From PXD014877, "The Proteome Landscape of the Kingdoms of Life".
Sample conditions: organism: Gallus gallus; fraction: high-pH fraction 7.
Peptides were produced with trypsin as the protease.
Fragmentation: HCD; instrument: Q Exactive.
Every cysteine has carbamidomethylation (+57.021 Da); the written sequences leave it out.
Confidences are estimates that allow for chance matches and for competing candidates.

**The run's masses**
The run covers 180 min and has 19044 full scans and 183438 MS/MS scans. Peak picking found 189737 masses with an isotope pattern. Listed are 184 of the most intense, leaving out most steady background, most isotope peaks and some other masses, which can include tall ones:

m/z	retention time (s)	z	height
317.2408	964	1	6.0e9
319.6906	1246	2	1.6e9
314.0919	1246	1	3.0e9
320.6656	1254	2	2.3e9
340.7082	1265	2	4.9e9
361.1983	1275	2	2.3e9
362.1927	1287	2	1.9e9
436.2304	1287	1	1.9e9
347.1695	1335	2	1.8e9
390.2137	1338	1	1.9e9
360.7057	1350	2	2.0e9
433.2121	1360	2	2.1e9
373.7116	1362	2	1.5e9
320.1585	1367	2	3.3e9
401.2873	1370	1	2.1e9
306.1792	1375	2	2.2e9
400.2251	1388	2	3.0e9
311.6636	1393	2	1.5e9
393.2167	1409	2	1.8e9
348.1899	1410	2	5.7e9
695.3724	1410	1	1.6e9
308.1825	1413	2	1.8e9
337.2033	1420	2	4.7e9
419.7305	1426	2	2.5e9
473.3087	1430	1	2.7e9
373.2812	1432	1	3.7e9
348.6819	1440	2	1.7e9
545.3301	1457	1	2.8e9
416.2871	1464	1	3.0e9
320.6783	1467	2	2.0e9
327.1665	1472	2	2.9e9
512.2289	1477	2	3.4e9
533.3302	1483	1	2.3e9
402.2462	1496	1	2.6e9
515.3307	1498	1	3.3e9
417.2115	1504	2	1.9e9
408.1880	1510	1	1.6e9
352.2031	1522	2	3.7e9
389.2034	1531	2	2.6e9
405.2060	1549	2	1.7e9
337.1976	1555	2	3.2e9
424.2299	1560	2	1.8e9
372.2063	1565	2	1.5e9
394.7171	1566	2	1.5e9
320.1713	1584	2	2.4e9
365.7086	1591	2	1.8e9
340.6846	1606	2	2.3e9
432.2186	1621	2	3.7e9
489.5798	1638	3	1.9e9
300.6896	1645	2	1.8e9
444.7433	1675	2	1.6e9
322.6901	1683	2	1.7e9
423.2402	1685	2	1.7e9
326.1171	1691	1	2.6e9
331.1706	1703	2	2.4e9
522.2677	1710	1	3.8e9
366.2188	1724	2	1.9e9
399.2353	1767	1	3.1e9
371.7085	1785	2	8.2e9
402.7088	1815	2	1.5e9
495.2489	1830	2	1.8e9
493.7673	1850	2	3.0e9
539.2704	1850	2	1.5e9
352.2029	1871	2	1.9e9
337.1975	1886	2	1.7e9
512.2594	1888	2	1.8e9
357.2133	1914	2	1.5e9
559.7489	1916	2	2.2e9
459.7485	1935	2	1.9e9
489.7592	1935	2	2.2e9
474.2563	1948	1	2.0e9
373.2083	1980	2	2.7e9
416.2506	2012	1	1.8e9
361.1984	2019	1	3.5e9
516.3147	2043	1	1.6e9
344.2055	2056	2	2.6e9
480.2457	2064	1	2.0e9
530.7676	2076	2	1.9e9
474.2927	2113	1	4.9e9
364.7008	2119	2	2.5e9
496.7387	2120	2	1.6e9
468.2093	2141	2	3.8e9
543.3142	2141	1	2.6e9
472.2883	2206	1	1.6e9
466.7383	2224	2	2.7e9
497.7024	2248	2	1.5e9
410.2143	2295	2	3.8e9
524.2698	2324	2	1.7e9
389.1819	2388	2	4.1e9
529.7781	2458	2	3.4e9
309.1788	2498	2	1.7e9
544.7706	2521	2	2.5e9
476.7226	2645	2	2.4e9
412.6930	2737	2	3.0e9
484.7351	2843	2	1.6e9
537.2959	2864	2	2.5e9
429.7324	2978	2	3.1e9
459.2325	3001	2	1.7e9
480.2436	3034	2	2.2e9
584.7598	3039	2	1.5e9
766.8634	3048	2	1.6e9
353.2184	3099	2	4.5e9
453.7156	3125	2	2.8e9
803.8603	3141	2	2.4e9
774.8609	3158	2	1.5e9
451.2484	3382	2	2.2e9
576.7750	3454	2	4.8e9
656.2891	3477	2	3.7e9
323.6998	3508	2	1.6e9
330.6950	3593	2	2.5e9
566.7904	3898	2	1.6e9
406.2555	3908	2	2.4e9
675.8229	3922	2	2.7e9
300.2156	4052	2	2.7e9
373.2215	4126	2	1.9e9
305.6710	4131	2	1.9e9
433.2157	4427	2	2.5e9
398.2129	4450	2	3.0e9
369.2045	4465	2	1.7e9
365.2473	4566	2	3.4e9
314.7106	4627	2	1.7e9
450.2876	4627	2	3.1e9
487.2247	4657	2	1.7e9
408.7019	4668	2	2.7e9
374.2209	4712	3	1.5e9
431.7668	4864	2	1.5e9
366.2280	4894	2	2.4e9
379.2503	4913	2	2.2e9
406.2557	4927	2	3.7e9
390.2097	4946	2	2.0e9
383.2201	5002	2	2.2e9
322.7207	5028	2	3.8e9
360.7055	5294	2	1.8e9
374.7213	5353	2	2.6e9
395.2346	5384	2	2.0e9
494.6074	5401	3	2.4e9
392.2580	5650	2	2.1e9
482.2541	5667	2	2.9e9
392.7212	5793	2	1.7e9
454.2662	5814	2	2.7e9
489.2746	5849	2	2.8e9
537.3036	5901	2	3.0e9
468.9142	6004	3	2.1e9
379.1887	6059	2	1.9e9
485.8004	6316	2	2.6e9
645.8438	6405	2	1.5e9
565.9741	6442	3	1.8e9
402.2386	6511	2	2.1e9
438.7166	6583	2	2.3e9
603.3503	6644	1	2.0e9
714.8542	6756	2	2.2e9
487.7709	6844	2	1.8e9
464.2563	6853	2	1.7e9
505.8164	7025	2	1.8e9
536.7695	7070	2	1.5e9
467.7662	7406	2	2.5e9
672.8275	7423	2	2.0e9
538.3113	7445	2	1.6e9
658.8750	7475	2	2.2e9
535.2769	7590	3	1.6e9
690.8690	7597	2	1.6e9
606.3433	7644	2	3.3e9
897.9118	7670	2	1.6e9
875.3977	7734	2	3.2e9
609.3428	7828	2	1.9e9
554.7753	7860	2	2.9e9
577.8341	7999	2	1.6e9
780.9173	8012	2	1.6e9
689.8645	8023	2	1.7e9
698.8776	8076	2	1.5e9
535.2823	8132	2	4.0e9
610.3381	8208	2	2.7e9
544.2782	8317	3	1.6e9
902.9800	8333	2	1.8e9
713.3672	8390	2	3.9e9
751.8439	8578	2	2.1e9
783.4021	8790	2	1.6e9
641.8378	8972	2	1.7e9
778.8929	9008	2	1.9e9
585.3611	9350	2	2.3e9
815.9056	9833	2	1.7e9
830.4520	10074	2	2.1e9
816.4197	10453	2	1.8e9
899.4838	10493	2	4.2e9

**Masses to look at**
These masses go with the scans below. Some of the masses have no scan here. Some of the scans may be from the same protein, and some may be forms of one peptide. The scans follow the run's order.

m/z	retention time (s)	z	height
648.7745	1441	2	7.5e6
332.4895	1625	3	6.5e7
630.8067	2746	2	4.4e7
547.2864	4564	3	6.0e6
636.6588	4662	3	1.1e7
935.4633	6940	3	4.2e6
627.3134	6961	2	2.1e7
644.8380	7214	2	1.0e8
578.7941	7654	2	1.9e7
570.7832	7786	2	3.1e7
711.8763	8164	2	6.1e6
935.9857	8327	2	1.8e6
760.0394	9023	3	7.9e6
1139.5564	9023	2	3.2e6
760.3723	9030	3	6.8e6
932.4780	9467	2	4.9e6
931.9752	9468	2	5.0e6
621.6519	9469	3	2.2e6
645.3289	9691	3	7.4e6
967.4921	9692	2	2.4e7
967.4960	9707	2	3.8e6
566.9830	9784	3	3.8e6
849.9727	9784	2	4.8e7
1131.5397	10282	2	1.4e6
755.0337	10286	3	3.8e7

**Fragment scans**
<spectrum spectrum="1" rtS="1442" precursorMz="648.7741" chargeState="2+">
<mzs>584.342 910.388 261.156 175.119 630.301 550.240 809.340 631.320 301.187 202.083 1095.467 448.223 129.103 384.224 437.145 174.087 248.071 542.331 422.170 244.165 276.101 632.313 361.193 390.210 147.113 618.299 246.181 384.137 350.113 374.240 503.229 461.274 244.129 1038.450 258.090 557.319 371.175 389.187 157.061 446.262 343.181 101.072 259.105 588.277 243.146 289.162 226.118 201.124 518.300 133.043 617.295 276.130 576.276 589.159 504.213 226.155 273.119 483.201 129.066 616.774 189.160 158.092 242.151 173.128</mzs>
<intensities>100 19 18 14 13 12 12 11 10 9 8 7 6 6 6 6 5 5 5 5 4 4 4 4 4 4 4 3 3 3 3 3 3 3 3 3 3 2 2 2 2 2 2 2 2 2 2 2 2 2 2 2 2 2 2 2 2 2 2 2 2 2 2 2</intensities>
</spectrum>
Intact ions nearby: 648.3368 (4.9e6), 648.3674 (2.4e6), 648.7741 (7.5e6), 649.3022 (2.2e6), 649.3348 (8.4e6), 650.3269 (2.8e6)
Peak labels: 101.072 is imm(Q) | 133.043 is imm(C(cam)) | 158.092 is y1-NH3 | 174.087 is a2 | 175.119 is y1 | 202.083 is b2 | 259.105 is b3 | 273.119 is int. SGQ | 289.162 is y2 | 390.210 is y3 | 550.240 is y4 | 809.340 is y6 | 910.388 is y7 | 1038.450 is y8 | 1095.467 is y9
Suggested sequence: NSGQTCVCTNR
Match probability: 99%
Alternative assignments: -
From: Succinate-semialdehyde dehydrogenase (ALDH5A1, A0A1D5PFY7)

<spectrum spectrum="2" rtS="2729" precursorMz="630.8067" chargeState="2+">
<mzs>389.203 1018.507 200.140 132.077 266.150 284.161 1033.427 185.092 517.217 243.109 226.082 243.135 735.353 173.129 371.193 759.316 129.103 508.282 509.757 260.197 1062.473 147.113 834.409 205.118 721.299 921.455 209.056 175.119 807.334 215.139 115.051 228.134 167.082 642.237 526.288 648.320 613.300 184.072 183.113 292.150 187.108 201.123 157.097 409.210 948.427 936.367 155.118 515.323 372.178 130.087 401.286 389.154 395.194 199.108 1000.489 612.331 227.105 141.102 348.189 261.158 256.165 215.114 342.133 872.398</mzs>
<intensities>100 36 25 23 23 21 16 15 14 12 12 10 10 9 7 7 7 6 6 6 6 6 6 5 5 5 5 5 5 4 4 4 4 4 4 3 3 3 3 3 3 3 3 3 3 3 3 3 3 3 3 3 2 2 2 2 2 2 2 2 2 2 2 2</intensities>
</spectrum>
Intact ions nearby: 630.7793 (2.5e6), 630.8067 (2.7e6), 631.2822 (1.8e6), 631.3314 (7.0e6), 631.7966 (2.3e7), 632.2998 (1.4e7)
Peak labels: 129.103 is y1-H2O | 130.087 is y1-NH3 | 147.113 is y1 | 215.114 is a2 | 226.082 is b2-NH3 | 243.109 is b2 | 260.197 is y2 | 266.150 is int. PSV-H2O | 284.161 is int. PSV | 371.193 is int. PSVS | 509.757 is y10++ | 613.300 is b6 | 648.320 is y6 | 735.353 is y7 | 921.455 is y9 | 1000.489 is y10-H2O | 1018.507 is y10
Suggested sequence: NQPSVSGSEDIK
Match probability: 99%
Alternative assignments: -
From: Solute carrier family 12 member 7 (SLC12A7, A0A8V0XV38)

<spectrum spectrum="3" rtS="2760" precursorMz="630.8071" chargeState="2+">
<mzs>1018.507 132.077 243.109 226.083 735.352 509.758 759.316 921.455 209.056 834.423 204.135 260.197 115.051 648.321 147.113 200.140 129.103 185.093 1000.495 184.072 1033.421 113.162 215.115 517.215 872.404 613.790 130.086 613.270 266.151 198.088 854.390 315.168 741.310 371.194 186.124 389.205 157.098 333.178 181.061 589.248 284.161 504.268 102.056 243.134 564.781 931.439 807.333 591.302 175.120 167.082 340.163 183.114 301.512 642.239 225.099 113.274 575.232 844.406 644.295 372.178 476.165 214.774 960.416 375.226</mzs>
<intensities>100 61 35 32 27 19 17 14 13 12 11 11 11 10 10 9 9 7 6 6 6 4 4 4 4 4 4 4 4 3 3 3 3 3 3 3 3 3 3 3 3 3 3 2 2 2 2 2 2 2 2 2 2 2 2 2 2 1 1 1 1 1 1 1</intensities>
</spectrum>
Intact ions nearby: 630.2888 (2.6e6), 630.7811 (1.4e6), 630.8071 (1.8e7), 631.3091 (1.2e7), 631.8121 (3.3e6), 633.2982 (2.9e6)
Same precursor as scan 2. Recurring here: scan 2's b2, y1, y2, y6, y7, y9, y10 and y10++.
Peak labels: 102.056 is imm(E) | 129.103 is y1-H2O | 130.086 is y1-NH3 | 147.113 is y1 | 157.098 is int. PS-CO | 167.082 is int. PS-H2O | 185.093 is int. PS | 215.115 is a2 | 225.099 is b2-H2O | 226.083 is b2-NH3 | 243.109 is b2 | 260.197 is y2 | 266.151 is int. PSV-H2O | 284.161 is int. PSV | 340.163 is b3 | 371.194 is int. PSVS | 375.226 is y3 | 504.268 is y4 | 509.758 is y10++ | 564.781 is y11-H2O++ | 591.302 is y5 | 648.321 is y6 | 735.352 is y7 | 834.423 is y8 | 921.455 is y9 | 1000.495 is y10-H2O | 1018.507 is y10
Suggested sequence: NQPSVSGSEDIK
Match probability: 99%
Alternative assignments: -
From: Solute carrier family 12 member 7 (SLC12A7, A0A8V0XV38)

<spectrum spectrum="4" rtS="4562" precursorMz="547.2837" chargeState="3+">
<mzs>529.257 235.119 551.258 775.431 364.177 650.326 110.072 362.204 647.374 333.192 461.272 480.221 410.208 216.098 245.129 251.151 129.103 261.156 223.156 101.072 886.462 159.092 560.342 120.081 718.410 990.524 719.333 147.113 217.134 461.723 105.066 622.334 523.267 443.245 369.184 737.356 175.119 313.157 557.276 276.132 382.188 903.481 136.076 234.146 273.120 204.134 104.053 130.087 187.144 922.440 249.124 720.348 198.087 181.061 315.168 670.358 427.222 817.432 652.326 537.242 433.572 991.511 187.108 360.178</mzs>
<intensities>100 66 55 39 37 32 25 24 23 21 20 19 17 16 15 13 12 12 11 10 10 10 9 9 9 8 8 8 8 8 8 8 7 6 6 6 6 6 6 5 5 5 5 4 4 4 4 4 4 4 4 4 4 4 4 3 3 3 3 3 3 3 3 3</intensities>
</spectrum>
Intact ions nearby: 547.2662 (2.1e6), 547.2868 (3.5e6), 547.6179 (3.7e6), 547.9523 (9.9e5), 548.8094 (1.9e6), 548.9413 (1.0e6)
Peak labels: 101.072 is imm(Q) | 110.072 is imm(H) | 129.103 is y1-H2O | 130.087 is y1-NH3 | 147.113 is y1 | 187.108 is y2-NH3 | 198.087 is int. SQ-H2O | 204.134 is y2 | 216.098 is int. SQ | 223.156 is a2 | 251.151 is b2 | 261.156 is y3 | 273.120 is int. SQG | 276.132 is b5++ | 315.168 is int. VSQ | 360.178 is b7-H2O++ | 362.204 is y4 | 369.184 is b7++ | 443.245 is y10-H2O++ | 461.272 is y5 | 461.723 is b9++ | 480.221 is b4 | 523.267 is a5 | 551.258 is b5 | 560.342 is y6 | 622.334 is a6 | 647.374 is y7 | 650.326 is b6 | 718.410 is y8 | 737.356 is b7 | 775.431 is y9 | 886.462 is y10-NH3 | 922.440 is b9 | 990.524 is y11
Suggested sequence: HINDAVSQGASVVTGGK
Match probability: 99%
Alternative assignments: -
From: Succinate-semialdehyde dehydrogenase (ALDH5A1, A0A1D5PFY7)

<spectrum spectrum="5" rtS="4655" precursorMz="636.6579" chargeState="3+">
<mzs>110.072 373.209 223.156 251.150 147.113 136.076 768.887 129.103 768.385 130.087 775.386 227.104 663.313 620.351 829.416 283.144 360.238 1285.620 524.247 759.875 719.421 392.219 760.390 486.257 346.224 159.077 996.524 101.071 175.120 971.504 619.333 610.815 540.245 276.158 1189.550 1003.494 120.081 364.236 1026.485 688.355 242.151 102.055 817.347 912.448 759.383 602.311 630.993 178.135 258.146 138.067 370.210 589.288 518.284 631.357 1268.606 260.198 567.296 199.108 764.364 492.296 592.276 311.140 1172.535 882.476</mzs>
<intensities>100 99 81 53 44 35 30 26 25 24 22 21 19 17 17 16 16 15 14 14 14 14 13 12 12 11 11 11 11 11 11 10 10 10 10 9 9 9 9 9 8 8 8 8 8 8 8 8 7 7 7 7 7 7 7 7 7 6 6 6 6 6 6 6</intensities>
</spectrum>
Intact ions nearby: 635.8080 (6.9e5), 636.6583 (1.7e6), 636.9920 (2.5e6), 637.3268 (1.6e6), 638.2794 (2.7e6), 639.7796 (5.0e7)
Peak labels: 101.071 is imm(Q) | 102.055 is imm(E) | 110.072 is imm(H) | 129.103 is y1-H2O | 130.087 is y1-NH3 | 136.076 is imm(Y) | 147.113 is y1 | 199.108 is int. PE-CO | 223.156 is a2 | 227.104 is int. PE | 242.151 is int. LQ | 251.150 is b2 | 258.146 is y2-H2O | 276.158 is y2 | 346.224 is b3-H2O | 364.236 is b3 | 370.210 is int. LQQ | 373.209 is y3 | 492.296 is b4 | 567.296 is b9++ | 589.288 is y5 | 610.815 is b10++ | 620.351 is b5 | 630.993 is precursor-NH3+++ | 688.355 is y6 | 719.421 is b6 | 759.383 is b13-H2O++ | 759.875 is b13-NH3++ | 764.364 is y13-NH3++ | 768.385 is b13++ | 768.887 is b13++ M+1 | 775.386 is y7 | 829.416 is y14++ | 882.476 is b7 | 912.448 is y8 | 996.524 is b8 | 1026.485 is y9 | 1172.535 is y10-NH3 | 1189.550 is y10
Suggested sequence: HILQQVYNHSVTDPEK
Match probability: 99%
Alternative assignments: -
From: Histone-lysine N-methyltransferase, H3 lysine-79 specific (DOT1L, A0A8V1A616)

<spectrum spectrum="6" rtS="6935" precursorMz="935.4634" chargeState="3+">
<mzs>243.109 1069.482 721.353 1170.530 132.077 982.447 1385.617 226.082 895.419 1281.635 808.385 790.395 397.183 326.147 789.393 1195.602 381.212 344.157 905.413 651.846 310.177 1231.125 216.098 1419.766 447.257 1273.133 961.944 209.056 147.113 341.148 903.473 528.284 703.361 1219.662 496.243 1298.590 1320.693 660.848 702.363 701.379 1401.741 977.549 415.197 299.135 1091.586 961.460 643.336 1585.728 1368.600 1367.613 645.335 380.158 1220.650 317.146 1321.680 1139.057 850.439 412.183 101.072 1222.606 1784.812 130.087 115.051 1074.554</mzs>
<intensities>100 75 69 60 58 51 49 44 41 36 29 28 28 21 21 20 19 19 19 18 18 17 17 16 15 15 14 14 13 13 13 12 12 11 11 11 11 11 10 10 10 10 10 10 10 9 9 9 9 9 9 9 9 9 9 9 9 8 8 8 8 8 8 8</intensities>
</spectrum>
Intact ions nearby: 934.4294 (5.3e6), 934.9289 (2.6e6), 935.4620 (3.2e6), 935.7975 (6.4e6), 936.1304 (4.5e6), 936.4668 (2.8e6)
Peak labels: 101.072 is imm(Q) | 130.087 is y1-NH3 | 147.113 is y1 | 216.098 is int. SQ | 226.082 is b2-NH3 | 243.109 is b2 | 299.135 is int. SQT-H2O | 310.177 is y2 | 317.146 is int. SQT | 326.147 is b3-H2O | 341.148 is int. PQD | 344.157 is b3 | 381.212 is y3 | 397.183 is b4-H2O | 412.183 is int. PQDA | 415.197 is b4 | 496.243 is y4 | 528.284 is b5 | 651.846 is b12-H2O++ | 660.848 is b12++ | 701.379 is b13-H2O++ | 721.353 is y6 | 808.385 is y7 | 895.419 is y8 | 903.473 is b17-NH3++ | 961.460 is y18++ | 982.447 is y9 | 1069.482 is y10 | 1074.554 is b10-NH3 | 1091.586 is b10 | 1139.057 is y21++ | 1170.530 is y11 | 1195.602 is y22++ | 1219.662 is b11 | 1222.606 is y23-NH3++ | 1231.125 is y23++ | 1273.133 is y24-NH3++ | 1281.635 is y24++ | 1298.590 is y12 | 1320.693 is b12 | 1367.613 is y13-H2O | 1368.600 is y13-NH3 | 1385.617 is y13 | 1401.741 is b13-H2O | 1419.766 is b13 | 1585.728 is y15 | 1784.812 is y17
Suggested sequence: NQTALELLHAQTVSQTSSSSPQDAYK
Match probability: 99%
Alternative assignments: -
From: Histone-lysine N-methyltransferase, H3 lysine-79 specific (DOT1L, A0A8V1A616)

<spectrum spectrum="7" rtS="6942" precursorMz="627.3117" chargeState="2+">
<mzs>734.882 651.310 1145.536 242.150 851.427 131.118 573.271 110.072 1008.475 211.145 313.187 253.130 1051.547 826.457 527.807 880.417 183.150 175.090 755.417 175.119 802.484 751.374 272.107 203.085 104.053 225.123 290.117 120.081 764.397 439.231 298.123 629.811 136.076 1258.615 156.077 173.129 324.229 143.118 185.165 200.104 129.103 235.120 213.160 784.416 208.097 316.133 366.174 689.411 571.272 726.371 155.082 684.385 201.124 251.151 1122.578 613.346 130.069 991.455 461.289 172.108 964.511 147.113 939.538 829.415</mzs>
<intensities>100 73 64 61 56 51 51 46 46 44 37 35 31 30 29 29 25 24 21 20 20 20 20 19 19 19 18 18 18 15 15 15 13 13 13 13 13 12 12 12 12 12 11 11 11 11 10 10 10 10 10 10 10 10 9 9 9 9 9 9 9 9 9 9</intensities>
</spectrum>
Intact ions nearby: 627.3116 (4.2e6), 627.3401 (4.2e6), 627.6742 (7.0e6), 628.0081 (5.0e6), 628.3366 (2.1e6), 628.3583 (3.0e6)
Peak labels: 104.053 is imm(M) | 136.076 is imm(Y) | 175.090 is a2 | 175.119 is y1 | 203.085 is b2 | 272.107 is b3-H2O | 290.117 is b3 | 439.231 is y3 | 651.310 is y5 | 764.397 is y6 | 851.427 is y7 | 964.511 is y8 | 1051.547 is y9 | 1122.578 is y10
Suggested sequence: MASLSLPDYTR
Match probability: 99%
Alternative assignments: -
From: Histone-lysine N-methyltransferase, H3 lysine-79 specific (DOT1L, A0A8V1A616)
Further peaks fit a co-eluting peptide: LQAVPLIHQEGNELYR/3 at m/z 627.34, with 242.150 is b2 | 313.187 is b3 | 751.374 is y6 | 880.417 is y7 | 1008.475 is y8 | 1145.536 is y9 | 1258.615 is y10

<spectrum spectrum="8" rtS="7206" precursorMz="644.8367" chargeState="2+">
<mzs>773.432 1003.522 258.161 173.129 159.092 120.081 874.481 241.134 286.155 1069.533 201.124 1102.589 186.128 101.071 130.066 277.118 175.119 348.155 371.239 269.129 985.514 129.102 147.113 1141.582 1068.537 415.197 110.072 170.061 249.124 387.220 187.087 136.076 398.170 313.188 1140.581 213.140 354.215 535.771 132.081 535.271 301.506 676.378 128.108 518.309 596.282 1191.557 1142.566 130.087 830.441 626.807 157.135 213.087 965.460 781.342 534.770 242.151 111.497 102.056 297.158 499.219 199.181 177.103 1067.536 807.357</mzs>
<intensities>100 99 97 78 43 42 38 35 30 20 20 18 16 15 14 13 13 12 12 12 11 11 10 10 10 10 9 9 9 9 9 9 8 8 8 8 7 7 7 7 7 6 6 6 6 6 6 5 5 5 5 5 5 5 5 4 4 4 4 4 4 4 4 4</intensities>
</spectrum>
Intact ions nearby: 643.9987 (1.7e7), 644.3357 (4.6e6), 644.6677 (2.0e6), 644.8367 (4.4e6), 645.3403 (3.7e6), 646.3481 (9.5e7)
Peak labels: 102.056 is imm(E) | 120.081 is imm(F) | 159.092 is imm(W) | 175.119 is y1 | 258.161 is a2 | 286.155 is b2 | 354.215 is y3-NH3 | 371.239 is y3 | 387.220 is y7++ | 415.197 is b3 | 518.309 is y4 | 676.378 is y6 | 773.432 is y7 | 874.481 is y8 | 985.514 is y9-H2O | 1003.522 is y9 | 1102.589 is y10
Suggested sequence: WVETPSAFPVR
Match probability: 99%
Alternative assignments: -
From: Succinate-semialdehyde dehydrogenase (ALDH5A1, A0A1D5PFY7)

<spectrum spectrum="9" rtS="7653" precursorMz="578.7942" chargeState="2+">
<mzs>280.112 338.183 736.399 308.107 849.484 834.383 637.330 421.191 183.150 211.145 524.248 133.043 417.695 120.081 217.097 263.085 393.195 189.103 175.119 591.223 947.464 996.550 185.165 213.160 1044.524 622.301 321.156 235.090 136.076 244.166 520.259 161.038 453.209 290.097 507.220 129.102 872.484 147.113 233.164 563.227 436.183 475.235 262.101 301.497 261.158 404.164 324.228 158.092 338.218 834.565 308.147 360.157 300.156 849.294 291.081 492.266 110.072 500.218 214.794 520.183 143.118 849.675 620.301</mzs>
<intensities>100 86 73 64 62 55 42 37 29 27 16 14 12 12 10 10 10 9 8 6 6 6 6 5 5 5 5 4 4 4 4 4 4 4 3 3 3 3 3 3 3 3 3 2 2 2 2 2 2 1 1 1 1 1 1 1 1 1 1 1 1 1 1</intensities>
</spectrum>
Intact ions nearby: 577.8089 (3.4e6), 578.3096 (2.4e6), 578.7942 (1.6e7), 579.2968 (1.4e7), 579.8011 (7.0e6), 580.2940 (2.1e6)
Peak labels: 120.081 is imm(F) | 133.043 is a1 | 136.076 is imm(Y) | 158.092 is y1-NH3 | 175.119 is y1 | 185.165 is int. IV-CO | 213.160 is int. IV | 233.164 is int. FI-CO | 261.158 is int. FI | 280.112 is a2 | 290.097 is b2-H2O | 300.156 is int. IAD | 308.107 is b2 | 321.156 is y2-NH3 | 338.183 is y2 | 393.195 is a3 | 421.191 is b3 | 436.183 is y3-NH3 | 453.209 is y3 | 492.266 is a4 | 507.220 is y4-NH3 | 520.259 is b4 | 524.248 is y4 | 620.301 is y5-NH3 | 637.330 is y5 | 736.399 is y6 | 849.484 is y7 | 996.550 is y8
Suggested sequence: CFIVIADYR
Match probability: 99%
Alternative assignments: -
From: Ribose-5-phosphate isomerase (RPIA, A0A8V0YXX3)
Further peaks fit a co-eluting peptide: IPIPDFCAPK/2 at m/z 579.30, with 147.113 is y1 | 211.145 is b2 | 244.166 is y2 | 324.228 is b3 | 475.235 is y4 | 622.301 is y5 | 834.383 is y7 | 947.464 is y8 | 1044.524 is y9

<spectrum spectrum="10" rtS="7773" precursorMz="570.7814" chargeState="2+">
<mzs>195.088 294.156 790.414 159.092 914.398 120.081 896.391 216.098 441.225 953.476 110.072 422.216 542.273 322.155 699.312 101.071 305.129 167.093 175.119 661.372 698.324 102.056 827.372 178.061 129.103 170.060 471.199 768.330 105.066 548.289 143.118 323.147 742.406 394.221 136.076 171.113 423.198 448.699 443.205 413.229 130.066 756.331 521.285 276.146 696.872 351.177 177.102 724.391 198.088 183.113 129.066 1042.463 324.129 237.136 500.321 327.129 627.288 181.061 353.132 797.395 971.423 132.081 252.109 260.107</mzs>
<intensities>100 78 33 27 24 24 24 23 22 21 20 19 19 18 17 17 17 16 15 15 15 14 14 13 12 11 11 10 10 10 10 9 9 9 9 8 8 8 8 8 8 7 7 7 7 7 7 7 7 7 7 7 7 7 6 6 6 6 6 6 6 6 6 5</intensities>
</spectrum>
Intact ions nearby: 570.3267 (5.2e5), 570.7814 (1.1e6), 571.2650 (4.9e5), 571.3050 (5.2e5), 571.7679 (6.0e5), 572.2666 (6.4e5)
Peak labels: 102.056 is imm(E) | 136.076 is imm(Y) | 159.092 is imm(W) | 175.119 is y1 | 322.155 is a2 | 548.289 is y4 | 661.372 is y5 | 790.414 is y6 | 953.476 is y7
Suggested sequence: WYELMIER isolated at M+1
Match probability: 95%
Alternative assignments: -
From: Succinate-semialdehyde dehydrogenase (ALDH5A1, A0A1D5PFY7)

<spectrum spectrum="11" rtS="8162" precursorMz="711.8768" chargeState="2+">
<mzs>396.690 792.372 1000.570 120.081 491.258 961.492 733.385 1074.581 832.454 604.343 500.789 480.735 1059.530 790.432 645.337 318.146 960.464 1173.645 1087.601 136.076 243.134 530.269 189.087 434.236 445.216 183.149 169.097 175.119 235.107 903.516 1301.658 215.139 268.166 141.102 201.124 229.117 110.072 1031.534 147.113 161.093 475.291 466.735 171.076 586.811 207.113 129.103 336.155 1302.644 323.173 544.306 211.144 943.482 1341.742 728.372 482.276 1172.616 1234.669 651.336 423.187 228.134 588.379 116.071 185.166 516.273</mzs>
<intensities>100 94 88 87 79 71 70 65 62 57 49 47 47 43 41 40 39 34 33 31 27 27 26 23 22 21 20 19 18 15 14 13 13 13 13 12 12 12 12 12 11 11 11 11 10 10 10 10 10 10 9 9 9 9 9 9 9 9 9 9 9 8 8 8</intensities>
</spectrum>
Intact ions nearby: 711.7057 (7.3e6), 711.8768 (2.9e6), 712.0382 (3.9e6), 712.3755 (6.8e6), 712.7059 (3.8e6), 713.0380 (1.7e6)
Peak labels: 120.081 is imm(F) | 129.103 is y1-H2O | 147.113 is y1 | 161.093 is a2 | 171.076 is b2-H2O | 189.087 is b2 | 318.146 is b3-H2O | 336.155 is b3 | 423.187 is b4 | 475.291 is y4 | 500.789 is y9++ | 544.306 is y10++ | 588.379 is y5 | 790.432 is y7 | 903.516 is y8 | 1000.570 is y9 | 1087.601 is y10 | 1234.669 is y11
Suggested sequence: STFSPISDINLTK
Match probability: 99%
Alternative assignments: -
From: Histone-lysine N-methyltransferase, H3 lysine-79 specific (DOT1L, A0A8V1A616)

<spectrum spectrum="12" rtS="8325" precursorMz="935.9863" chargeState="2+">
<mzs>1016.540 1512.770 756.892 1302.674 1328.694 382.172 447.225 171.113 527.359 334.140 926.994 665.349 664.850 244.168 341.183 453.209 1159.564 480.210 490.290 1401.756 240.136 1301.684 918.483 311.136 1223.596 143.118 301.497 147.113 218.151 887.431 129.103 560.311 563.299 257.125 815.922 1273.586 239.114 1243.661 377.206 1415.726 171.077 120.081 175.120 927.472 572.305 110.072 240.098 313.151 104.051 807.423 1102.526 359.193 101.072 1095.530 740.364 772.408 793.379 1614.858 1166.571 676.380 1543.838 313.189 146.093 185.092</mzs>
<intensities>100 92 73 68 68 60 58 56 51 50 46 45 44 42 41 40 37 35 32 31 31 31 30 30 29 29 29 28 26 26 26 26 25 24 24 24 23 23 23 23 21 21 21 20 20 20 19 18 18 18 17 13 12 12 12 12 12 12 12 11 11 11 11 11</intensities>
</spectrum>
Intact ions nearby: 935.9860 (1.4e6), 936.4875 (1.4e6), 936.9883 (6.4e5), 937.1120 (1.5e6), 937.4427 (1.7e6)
Peak labels: 101.072 is a1 | 129.103 is y1-H2O | 147.113 is y1 | 218.151 is y2 | 239.114 is b2-H2O | 240.098 is b2-NH3 | 257.125 is b2 | 311.136 is b3-NH3 | 313.189 is int. AAAV | 382.172 is b4-NH3 | 453.209 is b5-NH3 | 527.359 is y5 | 807.423 is y16++ | 926.994 is precursor-NH3++ | 1016.540 is y9 | 1301.684 is y12
Suggested sequence: QQAAAVGEVLCTDPLVAK isolated at M+1
Match probability: 80%
Alternative assignments: other (20%)
From: Succinate-semialdehyde dehydrogenase (ALDH5A1, A0A1D5PFY7), if the peptide is right

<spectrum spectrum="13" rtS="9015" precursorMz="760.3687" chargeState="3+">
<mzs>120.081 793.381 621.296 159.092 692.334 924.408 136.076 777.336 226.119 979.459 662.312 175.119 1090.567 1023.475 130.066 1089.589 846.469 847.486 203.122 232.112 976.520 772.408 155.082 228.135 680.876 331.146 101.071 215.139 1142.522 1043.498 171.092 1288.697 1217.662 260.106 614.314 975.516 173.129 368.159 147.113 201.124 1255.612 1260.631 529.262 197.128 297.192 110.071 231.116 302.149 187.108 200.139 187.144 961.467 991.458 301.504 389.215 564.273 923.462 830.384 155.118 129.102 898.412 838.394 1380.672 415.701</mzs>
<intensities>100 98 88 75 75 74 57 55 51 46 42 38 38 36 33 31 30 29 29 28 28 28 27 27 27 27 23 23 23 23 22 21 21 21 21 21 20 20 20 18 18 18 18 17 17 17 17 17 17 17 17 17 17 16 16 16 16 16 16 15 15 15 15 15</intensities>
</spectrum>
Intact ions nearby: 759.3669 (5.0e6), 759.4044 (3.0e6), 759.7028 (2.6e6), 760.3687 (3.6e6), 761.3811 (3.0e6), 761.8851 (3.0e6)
Peak labels: 110.071 is imm(H) | 120.081 is imm(F) | 175.119 is y1 | 187.108 is b2 | 228.135 is int. LGG | 389.215 is y3 | 662.312 is y6 | 777.336 is y7 | 898.412 is b9 | 924.408 is y8 | 1023.475 is y9 | 1043.498 is b20-H2O++ | 1142.522 is b11 | 1255.612 is b12 | 1380.672 is y12
Suggested sequence: VSM[+15.9949]ELGGHAPFIVFDSADVDR isolated at M+1
Match probability: 90%
Alternative assignments: -
From: Succinate-semialdehyde dehydrogenase (ALDH5A1, A0A1D5PFY7)

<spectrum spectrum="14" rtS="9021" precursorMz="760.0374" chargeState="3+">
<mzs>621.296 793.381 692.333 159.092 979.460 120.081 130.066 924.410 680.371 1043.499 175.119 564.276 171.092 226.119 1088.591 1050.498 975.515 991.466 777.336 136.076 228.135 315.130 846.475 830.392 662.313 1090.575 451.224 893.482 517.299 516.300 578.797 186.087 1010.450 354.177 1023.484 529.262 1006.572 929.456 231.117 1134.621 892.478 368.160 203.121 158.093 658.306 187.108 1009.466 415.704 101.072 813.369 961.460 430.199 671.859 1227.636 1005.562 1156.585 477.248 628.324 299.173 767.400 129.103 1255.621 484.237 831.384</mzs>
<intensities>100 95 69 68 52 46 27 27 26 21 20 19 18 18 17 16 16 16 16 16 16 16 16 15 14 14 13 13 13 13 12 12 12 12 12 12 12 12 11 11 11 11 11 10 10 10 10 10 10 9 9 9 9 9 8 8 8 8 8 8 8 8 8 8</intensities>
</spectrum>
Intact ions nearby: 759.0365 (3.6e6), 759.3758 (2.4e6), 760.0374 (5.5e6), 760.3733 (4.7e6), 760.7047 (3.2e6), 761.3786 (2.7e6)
Peak labels: 120.081 is imm(F) | 158.093 is y1-NH3 | 175.119 is y1 | 187.108 is b2 | 662.313 is y6 | 777.336 is y7 | 924.410 is y8 | 1023.484 is y9 | 1043.499 is b20-H2O++ | 1255.621 is b12
Suggested sequence: VSM[+15.9949]ELGGHAPFIVFDSADVDR
Match probability: 90%
Alternative assignments: -
From: Succinate-semialdehyde dehydrogenase (ALDH5A1, A0A1D5PFY7)

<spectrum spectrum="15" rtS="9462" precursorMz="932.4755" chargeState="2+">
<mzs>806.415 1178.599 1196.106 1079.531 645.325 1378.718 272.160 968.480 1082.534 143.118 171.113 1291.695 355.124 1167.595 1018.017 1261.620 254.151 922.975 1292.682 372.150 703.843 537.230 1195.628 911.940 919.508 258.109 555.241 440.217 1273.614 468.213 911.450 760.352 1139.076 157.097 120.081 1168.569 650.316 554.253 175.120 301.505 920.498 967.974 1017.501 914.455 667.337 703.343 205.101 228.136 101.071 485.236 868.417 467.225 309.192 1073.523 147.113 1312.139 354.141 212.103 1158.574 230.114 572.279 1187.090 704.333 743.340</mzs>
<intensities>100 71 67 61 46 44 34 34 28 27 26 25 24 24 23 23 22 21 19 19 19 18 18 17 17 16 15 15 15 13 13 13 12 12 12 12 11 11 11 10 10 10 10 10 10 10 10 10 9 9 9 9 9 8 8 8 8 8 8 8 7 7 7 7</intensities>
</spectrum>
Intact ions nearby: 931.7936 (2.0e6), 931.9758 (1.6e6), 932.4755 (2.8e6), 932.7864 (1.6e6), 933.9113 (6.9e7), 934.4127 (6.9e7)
Peak labels: 101.071 is a1 | 120.081 is imm(F) | 175.120 is y1 | 228.136 is int. NL | 230.114 is a2 | 258.109 is b2 | 354.141 is b3-H2O | 355.124 is b3-NH3 | 372.150 is b3 | 467.225 is b4-H2O | 468.213 is b4-NH3 | 485.236 is b4 | 554.253 is b5-H2O | 555.241 is b5-NH3 | 667.337 is b6-H2O | 806.415 is y7 | 919.508 is y8 | 922.975 is precursor-H2O++ | 1079.531 is y9 | 1178.599 is y10 | 1291.695 is y11 | 1378.718 is y12
Suggested sequence: QENLSIVCIPTSFQAR isolated at M+1
Match probability: 99%
Alternative assignments: -
From: Ribose-5-phosphate isomerase (RPIA, A0A8V0YXX3)

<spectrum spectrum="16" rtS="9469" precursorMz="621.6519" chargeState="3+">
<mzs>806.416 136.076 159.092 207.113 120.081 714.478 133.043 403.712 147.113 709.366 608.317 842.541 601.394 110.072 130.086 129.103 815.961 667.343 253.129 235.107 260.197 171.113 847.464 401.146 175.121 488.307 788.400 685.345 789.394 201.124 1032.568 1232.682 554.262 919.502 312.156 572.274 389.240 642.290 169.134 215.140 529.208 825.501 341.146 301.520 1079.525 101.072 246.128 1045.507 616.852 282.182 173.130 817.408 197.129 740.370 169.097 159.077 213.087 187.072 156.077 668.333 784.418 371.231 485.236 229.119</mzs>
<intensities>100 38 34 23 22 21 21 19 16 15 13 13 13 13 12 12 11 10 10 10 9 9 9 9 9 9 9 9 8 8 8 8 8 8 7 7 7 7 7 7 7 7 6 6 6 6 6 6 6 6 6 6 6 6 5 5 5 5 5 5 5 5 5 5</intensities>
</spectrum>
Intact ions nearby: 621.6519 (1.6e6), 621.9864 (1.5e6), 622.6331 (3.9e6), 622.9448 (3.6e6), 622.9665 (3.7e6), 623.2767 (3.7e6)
Peak labels: 101.072 is a1 | 120.081 is imm(F) | 133.043 is imm(C(cam)) | 175.121 is y1 | 403.712 is y7++ | 485.236 is b4 | 554.262 is b5-H2O | 572.274 is b5 | 608.317 is y5 | 667.343 is b6-H2O | 668.333 is b6-NH3 | 685.345 is b6 | 709.366 is y6 | 784.418 is b7 | 788.400 is y7-H2O | 789.394 is y7-NH3 | 806.416 is y7 | 919.502 is y8 | 1079.525 is y9
Suggested sequence: QENLSIVCIPTSFQAR
Match probability: 99%
Alternative assignments: -
From: Ribose-5-phosphate isomerase (RPIA, A0A8V0YXX3)

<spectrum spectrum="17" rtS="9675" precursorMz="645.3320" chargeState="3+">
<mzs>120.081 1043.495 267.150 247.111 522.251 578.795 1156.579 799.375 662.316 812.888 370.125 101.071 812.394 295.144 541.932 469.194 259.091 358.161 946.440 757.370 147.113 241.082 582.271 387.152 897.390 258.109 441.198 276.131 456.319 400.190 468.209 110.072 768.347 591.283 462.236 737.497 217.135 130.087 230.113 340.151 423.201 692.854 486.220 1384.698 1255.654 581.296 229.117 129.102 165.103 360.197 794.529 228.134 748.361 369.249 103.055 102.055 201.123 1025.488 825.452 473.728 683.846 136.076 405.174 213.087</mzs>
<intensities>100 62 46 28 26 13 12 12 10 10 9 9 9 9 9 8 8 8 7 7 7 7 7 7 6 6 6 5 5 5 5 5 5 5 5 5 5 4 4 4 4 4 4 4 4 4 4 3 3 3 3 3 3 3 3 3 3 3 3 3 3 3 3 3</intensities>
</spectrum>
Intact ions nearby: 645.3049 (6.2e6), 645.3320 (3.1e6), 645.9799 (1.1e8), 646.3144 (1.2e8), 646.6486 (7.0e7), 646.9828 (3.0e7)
Peak labels: 101.071 is imm(Q) | 102.055 is imm(E) | 120.081 is imm(F) | 129.102 is y1-H2O | 130.087 is y1-NH3 | 147.113 is y1 | 217.135 is a2 | 369.249 is y7++ | 387.152 is b3-H2O | 456.319 is y4 | 737.497 is y7 | 794.529 is y8
Suggested sequence: MLCTQEETFGPLAPVIK
Match probability: 90%
Alternative assignments: -
From: Succinate-semialdehyde dehydrogenase (ALDH5A1, A0A1D5PFY7)
Further peaks fit a co-eluting peptide: FFQEEVLPFHAEWEK/3 at m/z 645.98, with 295.144 is b2 | 423.201 is b3 | 462.236 is y3 | 662.316 is y5 | 799.375 is y6 | 946.440 is y7 | 1043.495 is y8 | 1156.579 is y9 | 1255.654 is y10 | 1384.698 is y11

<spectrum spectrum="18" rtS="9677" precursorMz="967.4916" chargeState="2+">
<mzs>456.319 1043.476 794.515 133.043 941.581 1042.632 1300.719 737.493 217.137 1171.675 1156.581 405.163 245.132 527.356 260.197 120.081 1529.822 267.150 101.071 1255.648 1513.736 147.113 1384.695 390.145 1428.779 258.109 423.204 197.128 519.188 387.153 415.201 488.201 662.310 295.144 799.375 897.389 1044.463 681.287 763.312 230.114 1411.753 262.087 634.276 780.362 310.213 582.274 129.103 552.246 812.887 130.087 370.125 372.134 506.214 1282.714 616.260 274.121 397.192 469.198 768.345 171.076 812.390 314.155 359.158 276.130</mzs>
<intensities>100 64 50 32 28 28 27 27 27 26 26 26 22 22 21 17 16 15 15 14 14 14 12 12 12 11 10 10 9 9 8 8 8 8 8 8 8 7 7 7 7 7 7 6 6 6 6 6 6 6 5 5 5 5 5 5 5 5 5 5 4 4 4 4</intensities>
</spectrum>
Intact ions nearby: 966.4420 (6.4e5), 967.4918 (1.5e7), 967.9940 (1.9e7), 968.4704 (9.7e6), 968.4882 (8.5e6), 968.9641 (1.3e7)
The same neutral mass as scan 17, in a different charge state and at about the same time. Shared peaks include that scan's y1, y4, y7 and y8.
Peak labels: 101.071 is imm(Q) | 120.081 is imm(F) | 129.103 is y1-H2O | 130.087 is y1-NH3 | 133.043 is imm(C(cam)) | 147.113 is y1 | 197.128 is int. PV | 217.137 is a2 | 230.114 is int. TQ | 245.132 is b2 | 258.109 is int. QE | 260.197 is y2 | 262.087 is int. CT | 274.121 is int. LC | 310.213 is int. PVI | 359.158 is int. TQE | 372.134 is int. CTQ-H2O | 387.153 is b3-H2O | 390.145 is int. CTQ | 405.163 is b3 | 456.319 is y4 | 488.201 is b4-H2O | 506.214 is b4 | 519.188 is int. CTQE | 527.356 is y5 | 616.260 is b5-H2O | 634.276 is b5 | 737.493 is y7 | 763.312 is b6 | 794.515 is y8 | 941.581 is y9 | 1042.632 is y10 | 1171.675 is y11 | 1282.714 is y12-H2O | 1300.719 is y12 | 1411.753 is y13-NH3 | 1428.779 is y13 | 1529.822 is y14
Suggested sequence: MLCTQEETFGPLAPVIK
Match probability: 99%
Alternative assignments: -
From: Succinate-semialdehyde dehydrogenase (ALDH5A1, A0A1D5PFY7)
Further peaks fit a co-eluting peptide: FFQEEVLPFHAEWEK/2 at m/z 968.47, with 295.144 is b2 | 423.204 is b3 | 552.246 is b4 | 681.287 is b5 | 780.362 is b6 | 799.375 is y6 | 1156.581 is y9 | 1255.648 is y10 | 1384.695 is y11 | 1513.736 is y12

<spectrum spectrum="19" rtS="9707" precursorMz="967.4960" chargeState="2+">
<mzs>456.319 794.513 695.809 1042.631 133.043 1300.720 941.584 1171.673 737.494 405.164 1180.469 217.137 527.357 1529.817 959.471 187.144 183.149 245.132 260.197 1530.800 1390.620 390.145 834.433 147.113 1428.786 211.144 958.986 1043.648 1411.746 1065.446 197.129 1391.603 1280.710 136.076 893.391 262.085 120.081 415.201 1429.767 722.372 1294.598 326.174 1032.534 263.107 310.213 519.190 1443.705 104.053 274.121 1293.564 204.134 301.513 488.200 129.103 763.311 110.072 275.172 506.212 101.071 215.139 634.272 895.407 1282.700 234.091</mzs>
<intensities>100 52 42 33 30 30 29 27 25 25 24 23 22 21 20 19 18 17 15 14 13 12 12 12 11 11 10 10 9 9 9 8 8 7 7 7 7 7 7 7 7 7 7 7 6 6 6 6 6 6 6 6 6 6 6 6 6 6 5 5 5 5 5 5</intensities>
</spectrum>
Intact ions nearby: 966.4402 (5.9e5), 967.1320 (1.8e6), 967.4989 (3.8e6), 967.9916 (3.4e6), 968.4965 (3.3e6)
Same neutral mass as scan 17, in a different charge state. Recurring here: scan 17's y1, y4, y7 and y8.
Peak labels: 101.071 is imm(Q) | 104.053 is imm(M) | 120.081 is imm(F) | 129.103 is y1-H2O | 133.043 is imm(C(cam)) | 147.113 is y1 | 183.149 is int. PL-CO | 197.129 is int. PV | 211.144 is int. PL | 217.137 is a2 | 234.091 is int. CT-CO | 245.132 is b2 | 260.197 is y2 | 262.085 is int. CT | 274.121 is int. LC | 310.213 is int. PVI | 390.145 is int. CTQ | 405.164 is b3 | 456.319 is y4 | 488.200 is b4-H2O | 506.212 is b4 | 519.190 is int. CTQE | 527.357 is y5 | 634.272 is b5 | 737.494 is y7 | 763.311 is b6 | 794.513 is y8 | 941.584 is y9 | 958.986 is precursor-NH3++ | 1042.631 is y10 | 1171.673 is y11 | 1180.469 is b10-NH3 | 1282.700 is y12-H2O | 1300.720 is y12 | 1390.620 is b12-NH3 | 1411.746 is y13-NH3 | 1428.786 is y13 | 1529.817 is y14
Suggested sequence: MLCTQEETFGPLAPVIK
Match probability: 99%
Alternative assignments: -
From: Succinate-semialdehyde dehydrogenase (ALDH5A1, A0A1D5PFY7)

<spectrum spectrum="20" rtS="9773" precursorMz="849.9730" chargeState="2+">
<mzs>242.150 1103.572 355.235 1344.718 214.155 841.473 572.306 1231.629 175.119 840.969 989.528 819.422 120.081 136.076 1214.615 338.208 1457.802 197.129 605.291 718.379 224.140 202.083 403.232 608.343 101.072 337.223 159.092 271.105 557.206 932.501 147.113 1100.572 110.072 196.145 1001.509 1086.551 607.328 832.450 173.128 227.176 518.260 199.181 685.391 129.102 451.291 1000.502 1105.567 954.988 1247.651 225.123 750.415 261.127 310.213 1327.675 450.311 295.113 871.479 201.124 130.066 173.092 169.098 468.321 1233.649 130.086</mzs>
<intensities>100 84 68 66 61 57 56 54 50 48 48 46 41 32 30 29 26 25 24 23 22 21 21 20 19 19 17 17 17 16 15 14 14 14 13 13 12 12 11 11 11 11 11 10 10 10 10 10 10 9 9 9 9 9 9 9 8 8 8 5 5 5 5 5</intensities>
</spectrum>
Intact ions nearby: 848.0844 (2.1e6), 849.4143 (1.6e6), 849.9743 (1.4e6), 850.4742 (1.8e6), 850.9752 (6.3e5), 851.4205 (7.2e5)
Peak labels: 101.072 is a1 | 173.128 is int. LS-CO | 175.119 is y1 | 199.181 is int. LI-CO | 201.124 is int. LS | 214.155 is a2 | 224.140 is b2-H2O | 225.123 is b2-NH3 | 227.176 is int. LI | 242.150 is b2 | 337.223 is b3-H2O | 338.208 is b3-NH3 | 355.235 is b3 | 403.232 is y3 | 450.311 is b4-H2O | 451.291 is b4-NH3 | 468.321 is b4 | 518.260 is y4 | 605.291 is y5 | 718.379 is y6 | 750.415 is b7-NH3 | 819.422 is y7 | 840.969 is precursor-H2O++ | 841.473 is precursor-H2O++ M+1 | 932.501 is y8 | 989.528 is y9 | 1086.551 is y10-NH3 | 1103.572 is y10 | 1214.615 is y11-NH3 | 1231.629 is y11 | 1327.675 is y12-NH3 | 1344.718 is y12 | 1457.802 is y13
Suggested sequence: QLILQNGLTLSDLDR
Match probability: 99%
Alternative assignments: -
From: Ribose-5-phosphate isomerase (RPIA, A0A8V0YXX3)

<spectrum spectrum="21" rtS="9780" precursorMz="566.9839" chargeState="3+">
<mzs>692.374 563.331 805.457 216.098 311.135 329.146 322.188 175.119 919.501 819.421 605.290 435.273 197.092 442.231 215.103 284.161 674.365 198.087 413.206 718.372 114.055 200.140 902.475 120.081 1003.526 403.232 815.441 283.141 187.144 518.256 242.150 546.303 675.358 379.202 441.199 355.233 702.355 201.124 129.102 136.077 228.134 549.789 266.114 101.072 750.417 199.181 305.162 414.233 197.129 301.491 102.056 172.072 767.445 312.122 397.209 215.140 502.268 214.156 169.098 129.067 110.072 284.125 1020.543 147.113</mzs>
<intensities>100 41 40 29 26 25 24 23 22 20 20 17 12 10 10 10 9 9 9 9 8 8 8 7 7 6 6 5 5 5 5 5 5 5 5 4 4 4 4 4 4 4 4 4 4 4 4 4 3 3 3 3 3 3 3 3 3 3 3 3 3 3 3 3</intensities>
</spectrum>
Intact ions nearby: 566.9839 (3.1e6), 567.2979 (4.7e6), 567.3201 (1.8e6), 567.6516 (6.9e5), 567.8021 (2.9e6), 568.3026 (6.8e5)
The same neutral mass as scan 20, at another charge and at about the same time. Shared peaks include that scan's b2, b3, y1, y3, y4, y5, y6 and y7.
Peak labels: 101.072 is a1 | 175.119 is y1 | 214.156 is a2 | 242.150 is b2 | 355.233 is b3 | 403.232 is y3 | 518.256 is y4 | 605.290 is y5 | 718.372 is y6 | 750.417 is b7-NH3 | 767.445 is b7 | 819.421 is y7
Suggested sequence: QLILQNGLTLSDLDR
Match probability: 99%
Alternative assignments: -
From: Ribose-5-phosphate isomerase (RPIA, A0A8V0YXX3)

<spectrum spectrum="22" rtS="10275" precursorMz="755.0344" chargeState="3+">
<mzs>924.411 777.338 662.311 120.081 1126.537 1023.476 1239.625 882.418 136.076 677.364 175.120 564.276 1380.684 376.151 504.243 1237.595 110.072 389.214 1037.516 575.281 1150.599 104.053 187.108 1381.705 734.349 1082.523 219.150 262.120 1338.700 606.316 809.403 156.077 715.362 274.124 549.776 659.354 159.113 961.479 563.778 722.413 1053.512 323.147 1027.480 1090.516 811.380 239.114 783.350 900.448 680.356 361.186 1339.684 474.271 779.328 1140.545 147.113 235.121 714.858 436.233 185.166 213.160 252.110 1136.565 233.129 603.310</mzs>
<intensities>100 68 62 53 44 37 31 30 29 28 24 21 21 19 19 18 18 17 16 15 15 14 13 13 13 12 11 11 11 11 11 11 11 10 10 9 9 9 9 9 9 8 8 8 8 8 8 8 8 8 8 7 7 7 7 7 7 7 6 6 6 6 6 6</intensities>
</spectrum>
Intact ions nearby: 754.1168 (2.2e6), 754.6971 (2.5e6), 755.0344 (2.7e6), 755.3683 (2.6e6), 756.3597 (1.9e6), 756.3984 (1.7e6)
Peak labels: 104.053 is imm(M) | 110.072 is imm(H) | 120.081 is imm(F) | 159.113 is a2 | 175.120 is y1 | 185.166 is int. IV-CO | 187.108 is b2 | 213.160 is int. IV | 252.110 is int. GGH | 323.147 is y6-NH3++ | 389.214 is y3 | 504.243 is y4 | 563.778 is b11++ | 564.276 is b11++ M+1 | 575.281 is y5 | 662.311 is y6 | 777.338 is y7 | 811.380 is b8 | 882.418 is b9 | 924.411 is y8 | 1023.476 is y9 | 1126.537 is b11 | 1136.565 is y10 | 1239.625 is b12 | 1338.700 is b13 | 1380.684 is y12
Suggested sequence: VSMELGGHAPFIVFDSADVDR isolated at M+1
Match probability: 99%
Alternative assignments: -
From: Succinate-semialdehyde dehydrogenase (ALDH5A1, A0A1D5PFY7)

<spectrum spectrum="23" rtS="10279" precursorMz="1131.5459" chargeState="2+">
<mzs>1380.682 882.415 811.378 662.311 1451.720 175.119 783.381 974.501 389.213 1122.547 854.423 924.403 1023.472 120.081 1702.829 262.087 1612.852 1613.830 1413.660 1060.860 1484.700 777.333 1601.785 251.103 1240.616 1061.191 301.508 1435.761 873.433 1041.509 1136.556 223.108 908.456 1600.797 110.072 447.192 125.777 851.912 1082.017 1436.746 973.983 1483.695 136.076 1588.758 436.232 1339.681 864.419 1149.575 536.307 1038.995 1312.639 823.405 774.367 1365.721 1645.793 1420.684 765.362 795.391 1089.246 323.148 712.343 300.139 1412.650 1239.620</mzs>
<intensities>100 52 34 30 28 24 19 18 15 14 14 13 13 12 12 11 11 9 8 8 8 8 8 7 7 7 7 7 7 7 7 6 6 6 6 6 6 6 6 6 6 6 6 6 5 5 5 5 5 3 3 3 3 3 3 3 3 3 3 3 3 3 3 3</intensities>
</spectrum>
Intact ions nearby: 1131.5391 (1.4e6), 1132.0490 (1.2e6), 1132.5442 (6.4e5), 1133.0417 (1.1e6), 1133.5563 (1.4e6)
Relative to scan 14, the neutral mass is about 16.01 Da lighter. The peaks in common include scan 14's y1, y6, y7, y8 and y9. Moved by the same mass: scan 14's b12 to 1239.620.
Peak labels: 110.072 is imm(H) | 120.081 is imm(F) | 175.119 is y1 | 300.139 is b3-H2O | 323.148 is int. GGHA | 389.213 is y3 | 447.192 is b4 | 662.311 is y6 | 777.333 is y7 | 783.381 is a8 | 811.378 is b8 | 823.405 is y15++ | 851.912 is y16++ | 854.423 is a9 | 882.415 is b9 | 908.456 is y17++ | 924.403 is y8 | 1023.472 is y9 | 1082.017 is y20++ | 1122.547 is precursor-H2O++ | 1136.556 is y10 | 1239.620 is b12 | 1380.682 is y12 | 1451.720 is y13 | 1588.758 is y14 | 1600.797 is b15 | 1645.793 is y15 | 1702.829 is y16
Suggested sequence: VSMELGGHAPFIVFDSADVDR
Match probability: 99%
Alternative assignments: -
From: Succinate-semialdehyde dehydrogenase (ALDH5A1, A0A1D5PFY7)

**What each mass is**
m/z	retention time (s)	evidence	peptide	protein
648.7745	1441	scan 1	NSGQTCVCTNR	ALDH5A1
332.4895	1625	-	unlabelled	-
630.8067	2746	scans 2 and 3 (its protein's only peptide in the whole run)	NQPSVSGSEDIK	SLC12A7 (rests on one peptide)
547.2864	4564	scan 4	HINDAVSQGASVVTGGK	ALDH5A1
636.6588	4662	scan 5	HILQQVYNHSVTDPEK	DOT1L
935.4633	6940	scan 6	NQTALELLHAQTVSQTSSSSPQDAYK	DOT1L
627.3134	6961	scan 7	MASLSLPDYTR	DOT1L
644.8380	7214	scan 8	WVETPSAFPVR	ALDH5A1
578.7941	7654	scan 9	CFIVIADYR	RPIA
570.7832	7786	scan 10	WYELMIER isolated at M+1	ALDH5A1
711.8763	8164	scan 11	STFSPISDINLTK	DOT1L
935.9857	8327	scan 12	QQAAAVGEVLCTDPLVAK isolated at M+1 (uncertain)	ALDH5A1, if the peptide is right
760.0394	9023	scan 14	VSM[+15.9949]ELGGHAPFIVFDSADVDR	ALDH5A1
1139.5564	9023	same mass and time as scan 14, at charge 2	VSM[+15.9949]ELGGHAPFIVFDSADVDR	ALDH5A1
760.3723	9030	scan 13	VSM[+15.9949]ELGGHAPFIVFDSADVDR isolated at M+1	ALDH5A1
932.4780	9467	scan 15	QENLSIVCIPTSFQAR isolated at M+1	RPIA
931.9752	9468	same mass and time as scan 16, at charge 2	QENLSIVCIPTSFQAR	RPIA
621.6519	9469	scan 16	QENLSIVCIPTSFQAR	RPIA
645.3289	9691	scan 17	MLCTQEETFGPLAPVIK	ALDH5A1
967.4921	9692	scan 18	MLCTQEETFGPLAPVIK	ALDH5A1
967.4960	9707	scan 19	MLCTQEETFGPLAPVIK	ALDH5A1
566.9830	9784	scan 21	QLILQNGLTLSDLDR	RPIA
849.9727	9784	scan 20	QLILQNGLTLSDLDR	RPIA
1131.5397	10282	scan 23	VSMELGGHAPFIVFDSADVDR	ALDH5A1
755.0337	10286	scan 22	VSMELGGHAPFIVFDSADVDR isolated at M+1	ALDH5A1

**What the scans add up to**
- Scans 1, 4, 8, 10, 13, 14, 17, 18, 19, 22 and 23: 6 peptides of Succinate-semialdehyde dehydrogenase (ALDH5A1, A0A1D5PFY7). These scans cover residues 82-92, 140-147, 316-336, 348-358, 408-424 and 445-461 of its 548 residues. Scan 12 may belong here too.
- Scans 5, 6, 7 and 11: 4 peptides of Histone-lysine N-methyltransferase, H3 lysine-79 specific (DOT1L, A0A8V1A616). These scans cover residues 109-124, 420-445, 753-763 and 1242-1254 of its 1734 residues.
- Scans 9, 15, 16, 20 and 21: 3 peptides of Ribose-5-phosphate isomerase (RPIA, A0A8V0YXX3). These scans cover residues 226-256 and 296-304 of its 416 residues.